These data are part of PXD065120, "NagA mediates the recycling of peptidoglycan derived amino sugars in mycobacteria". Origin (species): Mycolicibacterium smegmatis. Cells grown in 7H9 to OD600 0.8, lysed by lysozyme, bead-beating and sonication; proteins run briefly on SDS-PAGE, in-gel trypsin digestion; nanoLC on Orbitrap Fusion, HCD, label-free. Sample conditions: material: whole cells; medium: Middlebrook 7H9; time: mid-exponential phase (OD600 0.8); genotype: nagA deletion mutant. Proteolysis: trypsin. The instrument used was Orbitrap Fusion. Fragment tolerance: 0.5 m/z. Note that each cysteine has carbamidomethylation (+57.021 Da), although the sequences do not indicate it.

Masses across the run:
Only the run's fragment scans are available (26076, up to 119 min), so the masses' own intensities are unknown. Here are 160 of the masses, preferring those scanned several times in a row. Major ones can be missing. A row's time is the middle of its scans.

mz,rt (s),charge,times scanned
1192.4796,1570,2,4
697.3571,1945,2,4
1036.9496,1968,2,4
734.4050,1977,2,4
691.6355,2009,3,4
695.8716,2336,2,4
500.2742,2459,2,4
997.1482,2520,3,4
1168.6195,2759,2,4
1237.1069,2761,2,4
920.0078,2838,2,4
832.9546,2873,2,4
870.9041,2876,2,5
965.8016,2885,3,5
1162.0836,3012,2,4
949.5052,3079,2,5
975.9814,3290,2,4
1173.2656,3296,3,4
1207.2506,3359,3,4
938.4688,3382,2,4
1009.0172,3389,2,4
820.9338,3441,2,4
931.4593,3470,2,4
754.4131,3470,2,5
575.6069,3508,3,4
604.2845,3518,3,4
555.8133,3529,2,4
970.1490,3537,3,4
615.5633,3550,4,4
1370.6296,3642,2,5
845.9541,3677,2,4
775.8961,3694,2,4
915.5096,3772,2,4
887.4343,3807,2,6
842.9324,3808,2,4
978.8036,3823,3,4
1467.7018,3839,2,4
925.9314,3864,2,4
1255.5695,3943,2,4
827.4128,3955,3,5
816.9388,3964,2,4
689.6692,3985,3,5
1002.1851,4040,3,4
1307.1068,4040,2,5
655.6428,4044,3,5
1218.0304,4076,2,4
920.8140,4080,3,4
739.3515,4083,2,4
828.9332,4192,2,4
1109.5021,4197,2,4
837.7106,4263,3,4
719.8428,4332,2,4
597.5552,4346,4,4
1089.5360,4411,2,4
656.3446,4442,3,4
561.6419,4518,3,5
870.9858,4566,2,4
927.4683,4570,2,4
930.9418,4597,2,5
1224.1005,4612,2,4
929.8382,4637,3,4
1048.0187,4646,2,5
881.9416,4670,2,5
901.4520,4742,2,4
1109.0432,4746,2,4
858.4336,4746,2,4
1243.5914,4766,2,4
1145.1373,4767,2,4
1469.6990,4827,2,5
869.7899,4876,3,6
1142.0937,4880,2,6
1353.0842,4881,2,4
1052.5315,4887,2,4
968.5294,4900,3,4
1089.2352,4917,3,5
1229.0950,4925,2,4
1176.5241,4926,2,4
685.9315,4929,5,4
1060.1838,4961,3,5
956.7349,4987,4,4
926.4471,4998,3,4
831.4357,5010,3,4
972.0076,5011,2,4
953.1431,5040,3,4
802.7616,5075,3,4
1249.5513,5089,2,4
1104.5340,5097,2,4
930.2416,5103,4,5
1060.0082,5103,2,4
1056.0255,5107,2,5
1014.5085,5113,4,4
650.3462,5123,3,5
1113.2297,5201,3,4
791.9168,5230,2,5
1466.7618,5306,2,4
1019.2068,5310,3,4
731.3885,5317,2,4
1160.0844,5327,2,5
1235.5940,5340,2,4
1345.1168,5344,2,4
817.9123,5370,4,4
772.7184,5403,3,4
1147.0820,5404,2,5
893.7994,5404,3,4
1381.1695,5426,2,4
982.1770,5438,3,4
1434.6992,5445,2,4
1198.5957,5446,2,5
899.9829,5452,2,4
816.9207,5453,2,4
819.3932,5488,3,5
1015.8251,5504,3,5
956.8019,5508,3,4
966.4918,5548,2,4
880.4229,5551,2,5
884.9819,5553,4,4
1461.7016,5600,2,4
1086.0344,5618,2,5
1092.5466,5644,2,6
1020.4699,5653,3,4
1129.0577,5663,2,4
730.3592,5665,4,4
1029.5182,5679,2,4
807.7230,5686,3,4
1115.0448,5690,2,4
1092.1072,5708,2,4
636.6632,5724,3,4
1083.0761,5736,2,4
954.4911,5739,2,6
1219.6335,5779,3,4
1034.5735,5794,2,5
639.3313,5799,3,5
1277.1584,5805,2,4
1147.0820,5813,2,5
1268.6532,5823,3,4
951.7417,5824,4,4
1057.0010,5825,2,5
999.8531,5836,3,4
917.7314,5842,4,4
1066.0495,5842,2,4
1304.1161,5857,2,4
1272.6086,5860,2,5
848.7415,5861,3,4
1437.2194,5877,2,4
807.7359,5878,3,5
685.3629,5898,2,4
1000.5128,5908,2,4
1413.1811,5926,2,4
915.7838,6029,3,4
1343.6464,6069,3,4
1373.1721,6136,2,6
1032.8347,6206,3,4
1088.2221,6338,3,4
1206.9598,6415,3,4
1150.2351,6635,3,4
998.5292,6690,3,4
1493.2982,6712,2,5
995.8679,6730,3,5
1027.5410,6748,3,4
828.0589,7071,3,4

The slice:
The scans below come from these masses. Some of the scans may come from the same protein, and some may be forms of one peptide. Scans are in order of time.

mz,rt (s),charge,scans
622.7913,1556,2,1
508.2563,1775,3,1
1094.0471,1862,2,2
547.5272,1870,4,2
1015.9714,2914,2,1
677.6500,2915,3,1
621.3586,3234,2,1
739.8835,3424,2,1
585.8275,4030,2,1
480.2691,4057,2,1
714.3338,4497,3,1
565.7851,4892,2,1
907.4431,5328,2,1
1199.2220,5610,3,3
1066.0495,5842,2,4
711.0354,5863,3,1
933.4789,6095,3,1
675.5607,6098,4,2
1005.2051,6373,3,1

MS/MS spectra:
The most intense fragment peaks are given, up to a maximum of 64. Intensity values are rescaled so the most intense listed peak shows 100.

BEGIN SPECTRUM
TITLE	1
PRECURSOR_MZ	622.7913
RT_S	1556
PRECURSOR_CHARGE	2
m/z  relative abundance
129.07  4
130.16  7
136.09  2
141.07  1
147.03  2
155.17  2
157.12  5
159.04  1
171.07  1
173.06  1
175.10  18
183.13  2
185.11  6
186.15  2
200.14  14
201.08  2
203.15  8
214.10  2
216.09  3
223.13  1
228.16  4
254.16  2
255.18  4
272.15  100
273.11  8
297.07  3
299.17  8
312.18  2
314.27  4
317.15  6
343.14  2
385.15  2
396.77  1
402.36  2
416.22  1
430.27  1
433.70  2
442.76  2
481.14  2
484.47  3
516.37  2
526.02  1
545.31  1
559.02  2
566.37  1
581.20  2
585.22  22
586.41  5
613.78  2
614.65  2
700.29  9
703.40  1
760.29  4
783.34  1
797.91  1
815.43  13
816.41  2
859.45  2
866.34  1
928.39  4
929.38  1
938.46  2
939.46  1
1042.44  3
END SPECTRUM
Interpreted peaks:
* 272.15 = y2 +PR
* 585.22 = y5 +PTD
* 700.29 = y6 +D
* 815.43 = y7 +D
* 928.39 = y8 +I
* 203.15 = b2 +TT
* 317.15 = b3 +N
* 157.12 = y1-H2O
* 254.16 = y2-H2O
* 255.18 = y2-NH3
* 185.11 = b2-H2O
* 299.17 = b3-H2O
* 175.10 = y1 or a2
* 586.41 = y5 isotope
* 816.41 = y7 isotope
* 929.38 = y8 isotope
Matches:
#1 TTNIDDPTDPR	firm, 99%
Source protein: Lipolytic enzyme, G-D-S-L (MSMEG_6317, A0R5U7)

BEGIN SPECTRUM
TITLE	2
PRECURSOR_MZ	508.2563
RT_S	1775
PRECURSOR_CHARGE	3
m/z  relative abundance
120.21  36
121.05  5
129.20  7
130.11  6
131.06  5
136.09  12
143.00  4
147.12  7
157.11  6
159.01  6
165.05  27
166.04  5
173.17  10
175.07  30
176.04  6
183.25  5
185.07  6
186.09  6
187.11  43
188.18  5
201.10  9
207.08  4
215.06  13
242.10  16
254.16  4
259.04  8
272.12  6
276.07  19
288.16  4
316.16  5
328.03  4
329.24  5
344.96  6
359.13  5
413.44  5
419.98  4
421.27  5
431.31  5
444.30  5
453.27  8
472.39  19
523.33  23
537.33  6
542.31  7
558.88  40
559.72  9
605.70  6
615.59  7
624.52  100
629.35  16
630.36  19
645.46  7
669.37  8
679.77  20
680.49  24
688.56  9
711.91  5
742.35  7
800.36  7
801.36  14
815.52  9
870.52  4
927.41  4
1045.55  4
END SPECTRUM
Interpreted peaks:
* 175.07 = y1 +R
* 444.30 = y7++
* 1045.55 = y9 +TG
* 523.33 = y9++
* 558.88 = y10++ +A
* 624.52 = y11++ +M
* 688.56 = y12++ +Q
* 276.07 = b2 +FQ
* 542.31 = y4-NH3
* 629.35 = y5-NH3
* 259.04 = b2-NH3
* 679.77 = y12-NH3++ or y12-H2O++
* 120.21 = immonium F
Matches:
#1 FQMATGQLSNNRR	firm, 99%
Source protein: Large ribosomal subunit protein uL29 (rpmC, A0QSD9)

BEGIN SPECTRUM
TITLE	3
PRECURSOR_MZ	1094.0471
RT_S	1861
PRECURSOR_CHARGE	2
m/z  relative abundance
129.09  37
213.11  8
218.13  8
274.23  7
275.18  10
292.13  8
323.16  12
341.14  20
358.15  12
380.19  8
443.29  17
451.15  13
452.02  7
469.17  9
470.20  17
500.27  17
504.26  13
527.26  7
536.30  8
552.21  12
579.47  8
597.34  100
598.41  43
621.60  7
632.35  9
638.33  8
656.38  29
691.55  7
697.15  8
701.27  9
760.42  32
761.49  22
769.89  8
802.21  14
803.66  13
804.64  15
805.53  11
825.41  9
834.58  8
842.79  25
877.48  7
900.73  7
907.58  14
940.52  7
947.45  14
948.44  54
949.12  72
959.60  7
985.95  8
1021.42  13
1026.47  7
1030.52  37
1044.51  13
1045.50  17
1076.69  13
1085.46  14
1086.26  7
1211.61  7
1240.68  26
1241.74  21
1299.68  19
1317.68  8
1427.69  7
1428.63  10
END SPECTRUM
Interpreted peaks:
* 218.13 = y2 +AK
* 443.29 = y5 +PAG
* 500.27 = y6 +G
* 597.34 = y7 +P
* 760.42 = y8 +Y
* 907.58 = y9 +F
* 1240.68 = y12 +PVH
* 842.79 = y16++
* 948.44 = y18++ +PD
* 292.13 = b2 +KY
* 504.26 = b4 +PD
* 632.35 = b5 +K
* 947.45 = b8 +EGE
* 1427.69 = b12
* 129.09 = y1-H2O
* 579.47 = y7-H2O
* 274.23 = b2-H2O
* 1026.47 = b9-H2O
* 275.18 = y3 or b2-NH3
* 1044.51 = b9 or y10
* 598.41 = y7 isotope
* 1241.74 = y12 isotope
Matches:
#1 KYPDKEGEPVHFYPGPAGAK	firm, 99%
Source protein: PQQ-dependent dehydrogenase, methanol/ethanol family (MSMEI_3638, I7GAC1)

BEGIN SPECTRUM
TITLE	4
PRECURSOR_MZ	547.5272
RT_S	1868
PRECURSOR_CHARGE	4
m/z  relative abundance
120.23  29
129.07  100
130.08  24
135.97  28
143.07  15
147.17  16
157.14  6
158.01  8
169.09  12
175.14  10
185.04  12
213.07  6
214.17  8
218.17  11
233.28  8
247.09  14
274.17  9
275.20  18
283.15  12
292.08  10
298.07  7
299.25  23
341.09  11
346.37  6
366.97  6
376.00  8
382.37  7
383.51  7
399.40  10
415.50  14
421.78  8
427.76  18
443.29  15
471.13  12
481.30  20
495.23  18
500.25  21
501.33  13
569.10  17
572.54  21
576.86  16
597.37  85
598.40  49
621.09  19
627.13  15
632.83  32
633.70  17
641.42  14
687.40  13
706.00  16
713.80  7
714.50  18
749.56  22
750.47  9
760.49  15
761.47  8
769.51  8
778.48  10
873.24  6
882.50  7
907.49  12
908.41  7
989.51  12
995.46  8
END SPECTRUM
Same neutral mass as scan 3, at another charge and at about the same time. Shared peaks include scan 3's b2, y2, y5, y6, y7, y8 and y9.
Interpreted peaks:
* 147.17 = y1 +K
* 218.17 = y2 +A
* 275.20 = y3 +G
* 346.37 = y4 +A
* 443.29 = y5 +P
* 500.25 = y6 +G
* 597.37 = y7 +P
* 299.25 = y7++
* 760.49 = y8 +Y
* 907.49 = y9 +F
* 621.09 = y12++ +PVH
* 713.80 = y14++ +GE
* 778.48 = y15++ +E
* 632.83 = y18+++ +PDK
* 292.08 = b2 +KY
* 714.50 = b12++
* 873.24 = b15++ +YPG
* 129.07 = y1-H2O
* 769.51 = y15-H2O++
* 274.17 = b2-H2O
* 572.54 = y11++ or b10++
* 120.23 = immonium F
* 135.97 = immonium Y
* 908.41 = y9 isotope
Matches:
#1 KYPDKEGEPVHFYPGPAGAK	firm, 99%
Source protein: PQQ-dependent dehydrogenase, methanol/ethanol family (MSMEI_3638, I7GAC1)

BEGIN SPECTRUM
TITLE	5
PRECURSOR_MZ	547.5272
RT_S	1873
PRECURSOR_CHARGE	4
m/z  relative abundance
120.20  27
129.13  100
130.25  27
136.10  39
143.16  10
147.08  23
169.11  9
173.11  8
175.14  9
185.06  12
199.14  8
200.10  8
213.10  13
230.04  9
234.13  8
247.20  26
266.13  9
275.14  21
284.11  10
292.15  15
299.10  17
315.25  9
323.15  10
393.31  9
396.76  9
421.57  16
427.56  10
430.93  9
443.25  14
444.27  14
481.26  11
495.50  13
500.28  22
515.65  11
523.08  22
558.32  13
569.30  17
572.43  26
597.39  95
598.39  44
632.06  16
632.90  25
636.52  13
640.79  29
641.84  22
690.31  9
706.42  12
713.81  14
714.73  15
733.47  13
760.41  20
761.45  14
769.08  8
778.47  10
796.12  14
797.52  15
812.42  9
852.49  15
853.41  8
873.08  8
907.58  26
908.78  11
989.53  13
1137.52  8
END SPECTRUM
Same precursor as scan 4 and at about the same time. The peaks in common include that scan's y3, y5, y6, y7, y8, y9, y14++ and y15++.
Interpreted peaks:
* 147.08 = y1 +K
* 275.14 = y3 +GA
* 443.25 = y5 +PA
* 500.28 = y6 +G
* 597.39 = y7 +P
* 760.41 = y8 +Y
* 907.58 = y9 +F
* 713.81 = y14++
* 778.47 = y15++ +E
* 292.15 = b2 +KY
* 640.79 = b11++
* 796.12 = b13++ +FY
* 873.08 = b15++ +PG
* 129.13 = y1-H2O
* 523.08 = y10++ or b9++
* 572.43 = y11++ or b10++
* 120.20 = immonium F
* 136.10 = immonium Y
* 598.39 = y7 isotope
Matches:
#1 KYPDKEGEPVHFYPGPAGAK	firm, 99%
Source protein: PQQ-dependent dehydrogenase, methanol/ethanol family (MSMEI_3638, I7GAC1)

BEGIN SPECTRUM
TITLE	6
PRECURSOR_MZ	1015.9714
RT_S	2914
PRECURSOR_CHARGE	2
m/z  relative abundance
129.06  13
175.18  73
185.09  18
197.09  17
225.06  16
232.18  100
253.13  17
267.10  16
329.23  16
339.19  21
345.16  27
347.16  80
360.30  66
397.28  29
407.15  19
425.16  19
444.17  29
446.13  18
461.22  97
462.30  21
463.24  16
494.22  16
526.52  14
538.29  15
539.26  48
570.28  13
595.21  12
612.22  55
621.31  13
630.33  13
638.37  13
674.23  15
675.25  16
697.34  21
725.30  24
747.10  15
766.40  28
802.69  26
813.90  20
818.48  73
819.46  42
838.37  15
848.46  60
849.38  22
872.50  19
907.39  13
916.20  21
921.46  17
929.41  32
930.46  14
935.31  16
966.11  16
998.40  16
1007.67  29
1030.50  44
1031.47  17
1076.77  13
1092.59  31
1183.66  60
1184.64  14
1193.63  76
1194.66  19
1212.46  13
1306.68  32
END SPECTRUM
Interpreted peaks:
* 175.18 = y1 +R
* 360.30 = y3 +GK
* 638.37 = y5 +YD
* 766.40 = y7 +GA
* 929.41 = y8 +Y
* 1092.59 = y9 +Y
* 1193.63 = y10 +T
* 1306.68 = y11 +L
* 747.10 = y12++ +W
* 872.50 = y14++ +HN
* 916.20 = y15++ +S
* 425.16 = b4
* 539.26 = b5 +N
* 725.30 = b6 +W
* 838.37 = b7 +L
* 621.31 = y5-NH3
* 407.15 = b4-H2O
* 921.46 = b8-H2O
* 397.28 = a4
* 697.34 = a6
* 930.46 = y8 isotope
* 1194.66 = y10 isotope
Matches:
#1 AESHNWLTYYGAYDGKR	firm, 99%
Source protein: PQQ-dependent dehydrogenase, methanol/ethanol family (MSMEI_3638, I7GAC1)

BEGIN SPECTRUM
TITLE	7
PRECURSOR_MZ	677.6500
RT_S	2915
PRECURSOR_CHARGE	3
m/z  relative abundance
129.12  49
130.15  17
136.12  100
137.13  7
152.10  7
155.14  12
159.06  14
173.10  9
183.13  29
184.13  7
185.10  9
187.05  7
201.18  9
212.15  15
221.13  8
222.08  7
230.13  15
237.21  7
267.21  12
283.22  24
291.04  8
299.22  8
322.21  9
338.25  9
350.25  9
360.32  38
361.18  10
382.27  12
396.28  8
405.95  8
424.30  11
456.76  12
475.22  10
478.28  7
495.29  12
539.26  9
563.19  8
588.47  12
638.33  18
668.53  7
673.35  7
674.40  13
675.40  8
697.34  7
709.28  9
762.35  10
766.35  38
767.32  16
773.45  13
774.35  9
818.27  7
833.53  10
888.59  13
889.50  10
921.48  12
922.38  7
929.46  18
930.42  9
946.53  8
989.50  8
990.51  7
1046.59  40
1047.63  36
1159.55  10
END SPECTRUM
The same neutral mass as scan 6, at another charge and at about the same time. Recurring here: that scan's b5, y3, y5, y7 and y8.
Interpreted peaks:
* 152.10 = y2++ +KR
* 360.32 = y3 +G
* 475.22 = y4 +D
* 638.33 = y5 +Y
* 709.28 = y6 +A
* 766.35 = y7 +G
* 929.46 = y8 +Y
* 201.18 = b2 +AE
* 539.26 = b5 +SHN
* 588.47 = y10-H2O++
* 183.13 = b2-H2O
* 173.10 = a2
* 136.12 = immonium Y
* 159.06 = immonium W
* 361.18 = y3 isotope
* 767.32 = y7 isotope
* 930.42 = y8 isotope
Matches:
#1 AESHNWLTYYGAYDGKR	firm, 99%
Source protein: PQQ-dependent dehydrogenase, methanol/ethanol family (MSMEI_3638, I7GAC1)

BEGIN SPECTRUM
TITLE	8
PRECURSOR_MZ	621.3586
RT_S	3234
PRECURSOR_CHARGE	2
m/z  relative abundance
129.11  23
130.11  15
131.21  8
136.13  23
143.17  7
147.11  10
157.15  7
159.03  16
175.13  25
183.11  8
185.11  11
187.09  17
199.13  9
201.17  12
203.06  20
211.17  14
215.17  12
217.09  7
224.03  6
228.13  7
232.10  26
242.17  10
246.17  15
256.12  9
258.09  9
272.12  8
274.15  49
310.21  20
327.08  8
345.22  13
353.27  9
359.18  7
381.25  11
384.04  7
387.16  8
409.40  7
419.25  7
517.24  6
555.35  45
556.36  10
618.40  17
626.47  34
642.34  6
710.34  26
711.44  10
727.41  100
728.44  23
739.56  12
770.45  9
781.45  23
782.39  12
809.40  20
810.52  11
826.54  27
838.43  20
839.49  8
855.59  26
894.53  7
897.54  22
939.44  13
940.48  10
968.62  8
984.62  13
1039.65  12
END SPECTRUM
Interpreted peaks:
* 147.11 = y1 +K
* 246.17 = y2 +V
* 555.35 = y5 +PLV
* 626.47 = y6 +A
* 739.56 = y7 +L
* 826.54 = y8 +S
* 897.54 = y9 +A
* 984.62 = y10 +S
* 129.11 = b2 +AG
* 258.09 = b3 +E
* 228.13 = y2-H2O
* 327.08 = b4-H2O
* 968.62 = a11
* 345.22 = y3 or b4
* 556.36 = y5 isotope
Matches:
#1 AGESASLAPLVVK	firm, 99%
Source protein: PQQ-dependent dehydrogenase, methanol/ethanol family (MSMEI_3638, I7GAC1)

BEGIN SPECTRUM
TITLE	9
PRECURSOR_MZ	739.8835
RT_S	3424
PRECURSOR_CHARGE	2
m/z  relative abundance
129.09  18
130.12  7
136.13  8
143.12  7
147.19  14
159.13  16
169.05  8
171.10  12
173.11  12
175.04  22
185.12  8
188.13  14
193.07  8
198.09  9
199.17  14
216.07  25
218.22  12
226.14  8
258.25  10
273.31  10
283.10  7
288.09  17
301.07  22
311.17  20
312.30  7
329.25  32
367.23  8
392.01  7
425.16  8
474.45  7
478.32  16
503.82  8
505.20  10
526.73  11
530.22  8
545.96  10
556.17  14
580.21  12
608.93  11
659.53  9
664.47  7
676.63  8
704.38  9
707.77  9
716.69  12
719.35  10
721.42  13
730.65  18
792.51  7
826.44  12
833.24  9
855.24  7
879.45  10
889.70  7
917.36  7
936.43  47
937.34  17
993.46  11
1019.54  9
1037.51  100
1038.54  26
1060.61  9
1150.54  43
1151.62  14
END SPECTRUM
Interpreted peaks:
* 175.04 = y1 +R
* 478.32 = y4 +FGV
* 664.47 = y6 +GE
* 721.42 = y7 +G
* 792.51 = y8 +A
* 879.45 = y9 +S
* 936.43 = y10 +G
* 1037.51 = y11 +T
* 1150.54 = y12 +I
* 216.07 = b2 +NT
* 329.25 = b3 +L
* 198.09 = b2-H2O
* 199.17 = b2-NH3
* 311.17 = b3-H2O
* 425.16 = b4-NH3
* 188.13 = a2
* 937.34 = y10 isotope
* 1038.54 = y11 isotope
* 1151.62 = y12 isotope
Matches:
#1 NTLITGSAGGEFGVR	firm, 99%
Source protein: PQQ-dependent dehydrogenase, methanol/ethanol family (MSMEI_3638, I7GAC1)

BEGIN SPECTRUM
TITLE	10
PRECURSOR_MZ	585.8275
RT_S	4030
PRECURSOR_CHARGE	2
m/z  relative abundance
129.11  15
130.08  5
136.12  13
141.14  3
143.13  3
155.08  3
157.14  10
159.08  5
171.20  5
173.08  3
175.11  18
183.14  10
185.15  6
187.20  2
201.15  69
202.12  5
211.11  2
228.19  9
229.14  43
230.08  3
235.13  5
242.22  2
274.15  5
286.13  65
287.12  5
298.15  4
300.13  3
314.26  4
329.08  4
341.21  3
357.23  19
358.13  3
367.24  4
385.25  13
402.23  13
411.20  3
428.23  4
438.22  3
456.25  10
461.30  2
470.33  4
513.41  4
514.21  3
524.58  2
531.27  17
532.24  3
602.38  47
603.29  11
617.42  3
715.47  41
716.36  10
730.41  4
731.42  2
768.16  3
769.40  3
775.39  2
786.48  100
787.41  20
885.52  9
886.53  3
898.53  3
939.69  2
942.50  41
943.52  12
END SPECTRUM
Interpreted peaks:
* 175.11 = y1 +R
* 274.15 = y2 +V
* 402.23 = y3 +Q
* 531.27 = y4 +E
* 602.38 = y5 +A
* 715.47 = y6 +L
* 786.48 = y7 +A
* 885.52 = y8 +V
* 942.50 = y9 +G
* 229.14 = b2 +DL
* 286.13 = b3 +G
* 385.25 = b4 +V
* 456.25 = b5 +A
* 157.14 = y1-H2O
* 211.11 = b2-H2O
* 367.24 = b4-H2O
* 438.22 = b5-H2O
* 201.15 = a2
* 357.23 = a4
* 428.23 = a5
* 532.24 = y4 isotope
* 603.29 = y5 isotope
* 716.36 = y6 isotope
* 787.41 = y7 isotope
* 886.53 = y8 isotope
* 943.52 = y9 isotope
Matches:
#1 DLGVALAEQVR	firm, 99%
Source protein: Lipolytic enzyme, G-D-S-L (MSMEG_6317, A0R5U7)

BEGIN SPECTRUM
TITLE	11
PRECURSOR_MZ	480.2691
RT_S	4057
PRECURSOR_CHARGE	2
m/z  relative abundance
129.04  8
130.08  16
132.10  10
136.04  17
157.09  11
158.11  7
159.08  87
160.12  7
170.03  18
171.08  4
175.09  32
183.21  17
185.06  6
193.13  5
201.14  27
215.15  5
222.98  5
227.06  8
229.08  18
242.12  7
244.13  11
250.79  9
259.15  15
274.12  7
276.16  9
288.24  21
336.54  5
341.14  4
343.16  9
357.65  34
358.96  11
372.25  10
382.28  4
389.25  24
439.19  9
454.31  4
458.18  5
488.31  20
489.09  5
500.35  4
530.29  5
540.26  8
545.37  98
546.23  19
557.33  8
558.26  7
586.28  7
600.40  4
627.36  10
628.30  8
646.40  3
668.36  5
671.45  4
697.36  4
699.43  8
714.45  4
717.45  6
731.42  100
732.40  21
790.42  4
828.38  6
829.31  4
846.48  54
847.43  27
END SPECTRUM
Interpreted peaks:
* 175.09 = y1 +R
* 276.16 = y2 +T
* 389.25 = y3 +I
* 488.31 = y4 +V
* 545.37 = y5 +G
* 731.42 = y6 +W
* 846.48 = y7 +D
* 229.08 = b2 +ID
* 157.09 = y1-H2O
* 259.15 = y2-NH3
* 372.25 = y3-NH3
* 714.45 = y6-NH3
* 828.38 = y7-H2O
* 201.14 = a2
* 159.08 = immonium W
* 546.23 = y5 isotope
* 732.40 = y6 isotope
* 847.43 = y7 isotope
Matches:
#1 IDWGVITR	firm, 99%
Source protein: PQQ-dependent dehydrogenase, methanol/ethanol family (MSMEI_3638, I7GAC1)

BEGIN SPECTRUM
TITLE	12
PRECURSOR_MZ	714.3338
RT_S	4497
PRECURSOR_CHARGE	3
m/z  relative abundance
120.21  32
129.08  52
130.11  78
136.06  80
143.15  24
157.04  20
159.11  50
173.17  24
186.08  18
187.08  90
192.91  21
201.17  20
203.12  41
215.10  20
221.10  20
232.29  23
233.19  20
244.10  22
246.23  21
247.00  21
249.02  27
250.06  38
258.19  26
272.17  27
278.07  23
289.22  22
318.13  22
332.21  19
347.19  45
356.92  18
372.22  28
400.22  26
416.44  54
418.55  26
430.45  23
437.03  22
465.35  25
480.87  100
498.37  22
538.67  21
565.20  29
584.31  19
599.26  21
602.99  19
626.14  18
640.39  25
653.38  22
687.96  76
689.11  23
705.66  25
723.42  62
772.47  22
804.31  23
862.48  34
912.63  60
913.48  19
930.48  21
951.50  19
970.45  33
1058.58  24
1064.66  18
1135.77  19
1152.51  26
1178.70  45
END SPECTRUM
Interpreted peaks:
* 246.23 = y2 +AR
* 400.22 = y4 +PG
* 416.44 = y8++
* 480.87 = y9++ +E
* 538.67 = y10++ +D
* 687.96 = y12++ +WL
* 723.42 = y13++ +A
* 912.63 = y16++ +TYN
* 970.45 = y17++ +D
* 203.12 = b2 +MA
* 318.13 = b3 +D
* 157.04 = y1-H2O
* 120.21 = immonium F
* 136.06 = immonium Y
* 159.11 = immonium W
Matches:
#1 MADTYNAWLDEGFARPGAR	firm, 99%
Source protein: FMN-dependent monooxygenase (MSMEG_5920, A0R4Q8)

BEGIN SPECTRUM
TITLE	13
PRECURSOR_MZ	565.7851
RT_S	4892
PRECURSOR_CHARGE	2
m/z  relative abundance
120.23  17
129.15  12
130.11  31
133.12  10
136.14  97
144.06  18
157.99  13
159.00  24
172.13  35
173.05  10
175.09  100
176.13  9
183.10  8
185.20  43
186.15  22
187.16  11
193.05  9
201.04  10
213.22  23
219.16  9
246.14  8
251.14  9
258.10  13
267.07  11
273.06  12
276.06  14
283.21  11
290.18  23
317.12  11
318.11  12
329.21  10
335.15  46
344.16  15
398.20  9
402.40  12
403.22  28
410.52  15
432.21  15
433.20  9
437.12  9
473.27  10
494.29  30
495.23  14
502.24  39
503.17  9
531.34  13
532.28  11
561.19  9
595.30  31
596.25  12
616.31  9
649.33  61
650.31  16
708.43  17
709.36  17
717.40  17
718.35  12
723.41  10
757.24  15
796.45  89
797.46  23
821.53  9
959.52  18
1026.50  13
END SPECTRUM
Interpreted peaks:
* 175.09 = y1 +R
* 290.18 = y2 +D
* 403.22 = y3 +L
* 502.24 = y4 +V
* 649.33 = y5 +F
* 796.45 = y6 +F
* 959.52 = y7 +Y
* 172.13 = b2 +NG
* 335.15 = b3 +Y
* 317.12 = b3-H2O
* 318.11 = b3-NH3
* 144.06 = a2
* 120.23 = immonium F
* 136.14 = immonium Y
* 503.17 = y4 isotope
* 650.31 = y5 isotope
* 797.46 = y6 isotope
Matches:
#1 NGYFFVLDR	firm, 99%
Source protein: PQQ-dependent dehydrogenase, methanol/ethanol family (MSMEI_3638, I7GAC1)

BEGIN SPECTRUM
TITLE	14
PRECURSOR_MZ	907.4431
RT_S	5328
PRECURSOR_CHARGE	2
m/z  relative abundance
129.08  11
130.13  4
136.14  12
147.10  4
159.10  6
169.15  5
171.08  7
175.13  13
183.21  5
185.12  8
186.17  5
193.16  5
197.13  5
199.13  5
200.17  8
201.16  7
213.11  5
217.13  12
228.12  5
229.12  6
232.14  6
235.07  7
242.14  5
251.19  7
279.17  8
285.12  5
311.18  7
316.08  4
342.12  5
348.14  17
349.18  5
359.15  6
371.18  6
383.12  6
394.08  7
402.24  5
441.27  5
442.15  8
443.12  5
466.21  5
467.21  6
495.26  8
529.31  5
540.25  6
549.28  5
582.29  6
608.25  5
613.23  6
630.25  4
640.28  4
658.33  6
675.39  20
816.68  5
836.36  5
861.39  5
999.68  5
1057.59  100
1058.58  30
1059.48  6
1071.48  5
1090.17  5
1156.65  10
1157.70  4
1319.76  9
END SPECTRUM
Interpreted peaks:
* 175.13 = y1 +R
* 675.39 = y7
* 861.39 = y9 +AD
* 1057.59 = y11 +PV
* 529.31 = y11++
* 1156.65 = y12 +V
* 1319.76 = y13 +Y
* 217.13 = b2 +TD
* 348.14 = b3 +M
* 495.26 = b4 +F
* 199.13 = b2-H2O
* 640.28 = b5-H2O
* 836.36 = b7-H2O
* 467.21 = a4
* 630.25 = a5
* 136.14 = immonium Y
* 1058.58 = y11 isotope
* 1157.70 = y12 isotope
Matches:
#1 TDMFYVPVADVGATATR	firm, 99%
Source protein: PQQ-dependent dehydrogenase, methanol/ethanol family (MSMEI_3638, I7GAC1)

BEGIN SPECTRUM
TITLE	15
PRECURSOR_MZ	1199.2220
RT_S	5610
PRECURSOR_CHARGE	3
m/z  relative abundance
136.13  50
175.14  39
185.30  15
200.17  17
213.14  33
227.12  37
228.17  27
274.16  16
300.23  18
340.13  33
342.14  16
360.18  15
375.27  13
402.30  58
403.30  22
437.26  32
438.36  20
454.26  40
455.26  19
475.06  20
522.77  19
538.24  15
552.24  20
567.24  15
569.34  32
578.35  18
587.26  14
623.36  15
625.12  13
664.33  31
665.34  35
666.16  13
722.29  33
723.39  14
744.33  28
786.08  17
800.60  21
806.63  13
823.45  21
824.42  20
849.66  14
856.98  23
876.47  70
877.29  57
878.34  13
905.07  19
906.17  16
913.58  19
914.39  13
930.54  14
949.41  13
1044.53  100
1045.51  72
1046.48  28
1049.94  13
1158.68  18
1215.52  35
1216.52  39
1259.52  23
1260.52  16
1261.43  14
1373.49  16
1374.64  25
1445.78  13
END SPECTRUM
Interpreted peaks:
* 175.14 = y1 +R
* 274.16 = y2 +V
* 402.30 = y4 +GA
* 664.33 = y6 +FD
* 876.47 = y8 +PD
* 1044.53 = y10 +PA
* 522.77 = y10++
* 1158.68 = y11 +N
* 1215.52 = y12 +G
* 300.23 = b4
* 437.26 = b5 +H
* 623.36 = b6 +W
* 722.29 = b7 +V
* 823.45 = b8 +T
* 1259.52 = b12
* 856.98 = b16++
* 913.58 = b17++ +L
* 930.54 = y9-NH3
* 136.13 = immonium Y
* 403.30 = y4 isotope
* 723.39 = b7 isotope
* 1045.51 = y10 isotope
* 1260.52 = b12 isotope
Matches:
#1 GGANHWVTGTYDPELNLYYAGTGNPAPDFDGAVR	firm, 99%
Source protein: PQQ-dependent dehydrogenase, methanol/ethanol family (MSMEI_3638, I7GAC1)

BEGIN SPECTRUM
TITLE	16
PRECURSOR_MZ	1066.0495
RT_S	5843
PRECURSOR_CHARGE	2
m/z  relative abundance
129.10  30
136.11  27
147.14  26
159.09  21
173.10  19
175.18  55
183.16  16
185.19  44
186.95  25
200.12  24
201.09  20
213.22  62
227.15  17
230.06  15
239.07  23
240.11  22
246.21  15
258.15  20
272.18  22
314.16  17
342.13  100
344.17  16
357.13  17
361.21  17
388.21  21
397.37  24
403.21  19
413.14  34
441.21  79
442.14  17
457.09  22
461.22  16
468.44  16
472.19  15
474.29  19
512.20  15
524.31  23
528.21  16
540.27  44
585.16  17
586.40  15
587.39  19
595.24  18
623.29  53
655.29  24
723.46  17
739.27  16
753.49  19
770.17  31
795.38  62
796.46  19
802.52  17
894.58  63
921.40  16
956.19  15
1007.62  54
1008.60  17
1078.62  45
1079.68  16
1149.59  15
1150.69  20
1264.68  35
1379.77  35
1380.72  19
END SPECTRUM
Interpreted peaks:
* 175.18 = y1 +R
* 524.31 = y4 +SYV
* 623.29 = y5 +V
* 795.38 = y7 +GD
* 894.58 = y8 +V
* 1007.62 = y9 +I
* 1078.62 = y10 +A
* 540.27 = y10++
* 1149.59 = y11 +A
* 1264.68 = y12 +D
* 1379.77 = y13 +D
* 213.22 = b2 +VI
* 185.19 = a2
* 397.37 = a4
* 136.11 = immonium Y
* 796.46 = y7 isotope
* 1008.60 = y9 isotope
* 1079.68 = y10 isotope
* 1380.72 = y13 isotope
Matches:
#1 VIPDEVVDDAAIVGDVSYVR	firm, 99%
Source protein: FMN-dependent monooxygenase (MSMEG_5920, A0R4Q8)

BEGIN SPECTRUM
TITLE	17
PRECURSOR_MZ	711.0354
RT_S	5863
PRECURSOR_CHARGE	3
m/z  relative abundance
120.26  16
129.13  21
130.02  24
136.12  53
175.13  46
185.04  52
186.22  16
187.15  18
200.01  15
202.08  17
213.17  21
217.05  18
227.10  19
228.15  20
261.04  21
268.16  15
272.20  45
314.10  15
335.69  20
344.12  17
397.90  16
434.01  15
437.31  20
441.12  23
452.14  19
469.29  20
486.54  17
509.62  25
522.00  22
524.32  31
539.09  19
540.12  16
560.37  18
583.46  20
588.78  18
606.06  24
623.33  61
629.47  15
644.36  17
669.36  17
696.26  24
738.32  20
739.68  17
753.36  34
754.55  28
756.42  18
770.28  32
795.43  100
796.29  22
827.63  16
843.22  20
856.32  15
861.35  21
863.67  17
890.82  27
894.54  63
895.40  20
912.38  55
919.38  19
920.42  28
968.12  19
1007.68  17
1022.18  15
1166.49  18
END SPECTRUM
Same neutral mass as scan 16, in a different charge state and at about the same time. Shared peaks include scan 16's b2, y1, y4, y5, y7 and y8.
Interpreted peaks:
* 175.13 = y1 +R
* 437.31 = y3 +YV
* 524.32 = y4 +S
* 623.33 = y5 +V
* 738.32 = y6 +D
* 795.43 = y7 +G
* 894.54 = y8 +V
* 213.17 = b2 +VI
* 185.04 = a2
* 1007.68 = y9 or y19-H2O++
* 136.12 = immonium Y
* 796.29 = y7 isotope
* 895.40 = y8 isotope
Matches:
#1 VIPDEVVDDAAIVGDVSYVR	firm, 99%
Source protein: FMN-dependent monooxygenase (MSMEG_5920, A0R4Q8)

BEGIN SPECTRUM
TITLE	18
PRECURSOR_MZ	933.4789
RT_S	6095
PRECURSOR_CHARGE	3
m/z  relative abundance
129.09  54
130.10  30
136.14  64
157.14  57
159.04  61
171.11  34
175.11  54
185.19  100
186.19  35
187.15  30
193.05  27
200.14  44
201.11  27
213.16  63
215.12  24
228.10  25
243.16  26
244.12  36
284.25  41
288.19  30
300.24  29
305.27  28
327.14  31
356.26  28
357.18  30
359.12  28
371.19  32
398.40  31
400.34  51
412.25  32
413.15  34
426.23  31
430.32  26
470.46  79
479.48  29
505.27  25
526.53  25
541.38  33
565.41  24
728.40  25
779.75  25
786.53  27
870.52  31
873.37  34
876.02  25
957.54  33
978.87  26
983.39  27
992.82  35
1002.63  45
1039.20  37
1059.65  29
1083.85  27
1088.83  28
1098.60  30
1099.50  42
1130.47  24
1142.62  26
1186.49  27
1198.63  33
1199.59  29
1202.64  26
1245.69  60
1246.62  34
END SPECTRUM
Interpreted peaks:
* 175.11 = y1 +R
* 288.19 = y2 +L
* 359.12 = y3 +A
* 430.32 = y4 +A
* 873.37 = y8
* 1002.63 = y9 +E
* 1245.69 = y11 +GW
* 565.41 = b6
* 728.40 = b7 +Y
* 400.34 = b8++ +A
* 870.52 = b9 +A
* 957.54 = b10 +S
* 479.48 = b10++
* 1198.63 = b13 +LAG
* 157.14 = y1-H2O
* 412.25 = y4-H2O
* 136.14 = immonium Y
* 159.04 = immonium W
* 1199.59 = b13 isotope
* 1246.62 = y11 isotope
Matches:
#1 HAVGLSYAASLAGLGNAGWENSELAALR	good, 90%
Source protein: Aminoglycoside phosphotransferase (MSMEG_1006, A0QR69)

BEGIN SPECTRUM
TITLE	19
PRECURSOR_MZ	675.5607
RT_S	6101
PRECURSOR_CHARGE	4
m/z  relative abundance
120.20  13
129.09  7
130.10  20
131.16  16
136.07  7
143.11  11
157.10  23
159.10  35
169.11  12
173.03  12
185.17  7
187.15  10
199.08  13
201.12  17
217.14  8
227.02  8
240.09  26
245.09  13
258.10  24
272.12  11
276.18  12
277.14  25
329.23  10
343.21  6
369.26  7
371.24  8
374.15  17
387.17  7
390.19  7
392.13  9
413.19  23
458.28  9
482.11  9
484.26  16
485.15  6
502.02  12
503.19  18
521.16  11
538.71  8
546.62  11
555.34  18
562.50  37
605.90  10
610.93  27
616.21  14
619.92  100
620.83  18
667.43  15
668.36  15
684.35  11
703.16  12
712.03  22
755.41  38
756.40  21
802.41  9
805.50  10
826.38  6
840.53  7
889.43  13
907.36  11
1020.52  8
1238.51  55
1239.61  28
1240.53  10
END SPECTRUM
Interpreted peaks: none made
Matches: not identified

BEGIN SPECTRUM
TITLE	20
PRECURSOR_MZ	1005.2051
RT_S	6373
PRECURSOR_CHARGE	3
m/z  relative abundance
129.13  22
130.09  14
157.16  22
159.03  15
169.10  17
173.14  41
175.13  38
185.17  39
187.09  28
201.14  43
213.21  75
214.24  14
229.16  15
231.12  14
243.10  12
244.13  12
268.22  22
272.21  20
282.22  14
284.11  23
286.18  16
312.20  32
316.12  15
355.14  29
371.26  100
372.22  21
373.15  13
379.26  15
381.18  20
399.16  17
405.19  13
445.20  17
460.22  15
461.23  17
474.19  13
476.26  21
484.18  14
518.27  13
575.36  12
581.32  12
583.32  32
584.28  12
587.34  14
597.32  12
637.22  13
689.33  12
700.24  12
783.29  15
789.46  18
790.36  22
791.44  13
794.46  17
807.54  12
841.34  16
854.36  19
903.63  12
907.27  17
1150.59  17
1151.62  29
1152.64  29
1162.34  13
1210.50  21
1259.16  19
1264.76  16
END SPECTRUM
Interpreted peaks:
* 461.23 = y4
* 231.12 = y4++
* 518.27 = y5 +G
* 794.46 = y7 +FE
* 790.36 = y13++
* 1210.50 = y21++
* 213.21 = b2 +VL
* 312.20 = b3 +V
* 789.46 = b8
* 129.13 = y1-H2O
* 185.17 = a2
* 907.27 = y15++ or y8
* 159.03 = immonium W
Matches:
#1 VLVVSPPPLAPMPHPWFQLIFEGGEQK	good, 90%
Source protein: Lipolytic enzyme, G-D-S-L (MSMEG_6317, A0R5U7)

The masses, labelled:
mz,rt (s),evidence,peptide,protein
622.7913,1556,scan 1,TTNIDDPTDPR,"Lipolytic enzyme, G-D-S-L (A0R5U7)"
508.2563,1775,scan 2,FQMATGQLSNNRR,rpmC
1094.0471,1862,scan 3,KYPDKEGEPVHFYPGPAGAK,"PQQ-dependent dehydrogenase, methanol/ethanol family (I7GAC1)"
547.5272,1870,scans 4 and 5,KYPDKEGEPVHFYPGPAGAK,"PQQ-dependent dehydrogenase, methanol/ethanol family (I7GAC1)"
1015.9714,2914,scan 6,AESHNWLTYYGAYDGKR,"PQQ-dependent dehydrogenase, methanol/ethanol family (I7GAC1)"
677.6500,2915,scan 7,AESHNWLTYYGAYDGKR,"PQQ-dependent dehydrogenase, methanol/ethanol family (I7GAC1)"
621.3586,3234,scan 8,AGESASLAPLVVK,"PQQ-dependent dehydrogenase, methanol/ethanol family (I7GAC1)"
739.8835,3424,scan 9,NTLITGSAGGEFGVR,"PQQ-dependent dehydrogenase, methanol/ethanol family (I7GAC1)"
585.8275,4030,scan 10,DLGVALAEQVR,"Lipolytic enzyme, G-D-S-L (A0R5U7)"
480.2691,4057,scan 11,IDWGVITR,"PQQ-dependent dehydrogenase, methanol/ethanol family (I7GAC1)"
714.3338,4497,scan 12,MADTYNAWLDEGFARPGAR,FMN-dependent monooxygenase (A0R4Q8)
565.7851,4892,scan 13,NGYFFVLDR,"PQQ-dependent dehydrogenase, methanol/ethanol family (I7GAC1)"
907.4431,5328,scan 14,TDMFYVPVADVGATATR,"PQQ-dependent dehydrogenase, methanol/ethanol family (I7GAC1)"
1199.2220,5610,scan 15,GGANHWVTGTYDPELNLYYAGTGNPAPDFDGAVR,"PQQ-dependent dehydrogenase, methanol/ethanol family (I7GAC1)"
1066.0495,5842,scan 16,VIPDEVVDDAAIVGDVSYVR,FMN-dependent monooxygenase (A0R4Q8)
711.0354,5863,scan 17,VIPDEVVDDAAIVGDVSYVR,FMN-dependent monooxygenase (A0R4Q8)
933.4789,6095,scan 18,HAVGLSYAASLAGLGNAGWENSELAALR,Aminoglycoside phosphotransferase (A0QR69)
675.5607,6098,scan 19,unknown,-
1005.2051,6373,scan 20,VLVVSPPPLAPMPHPWFQLIFEGGEQK,"Lipolytic enzyme, G-D-S-L (A0R5U7)"

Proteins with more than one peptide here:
- Scans 1, 10 and 20: 3 peptides of Lipolytic enzyme, G-D-S-L (MSMEG_6317, A0R5U7). These scans cover residues 57-67, 134-160 and 203-213 of its 216 residues.
- Scans 3, 4, 5, 6, 7, 8, 9, 11, 13, 14 and 15: 8 peptides of PQQ-dependent dehydrogenase, methanol/ethanol family (MSMEI_3638, I7GAC1). These scans cover residues 41-57, 184-211, 252-285, 342-350, 365-372, 380-399 and 410-426 of its 561 residues.
- Scans 12, 16 and 17: 2 peptides of FMN-dependent monooxygenase (MSMEG_5920, A0R4Q8). These scans cover residues 198-216 and 293-312 of its 343 residues.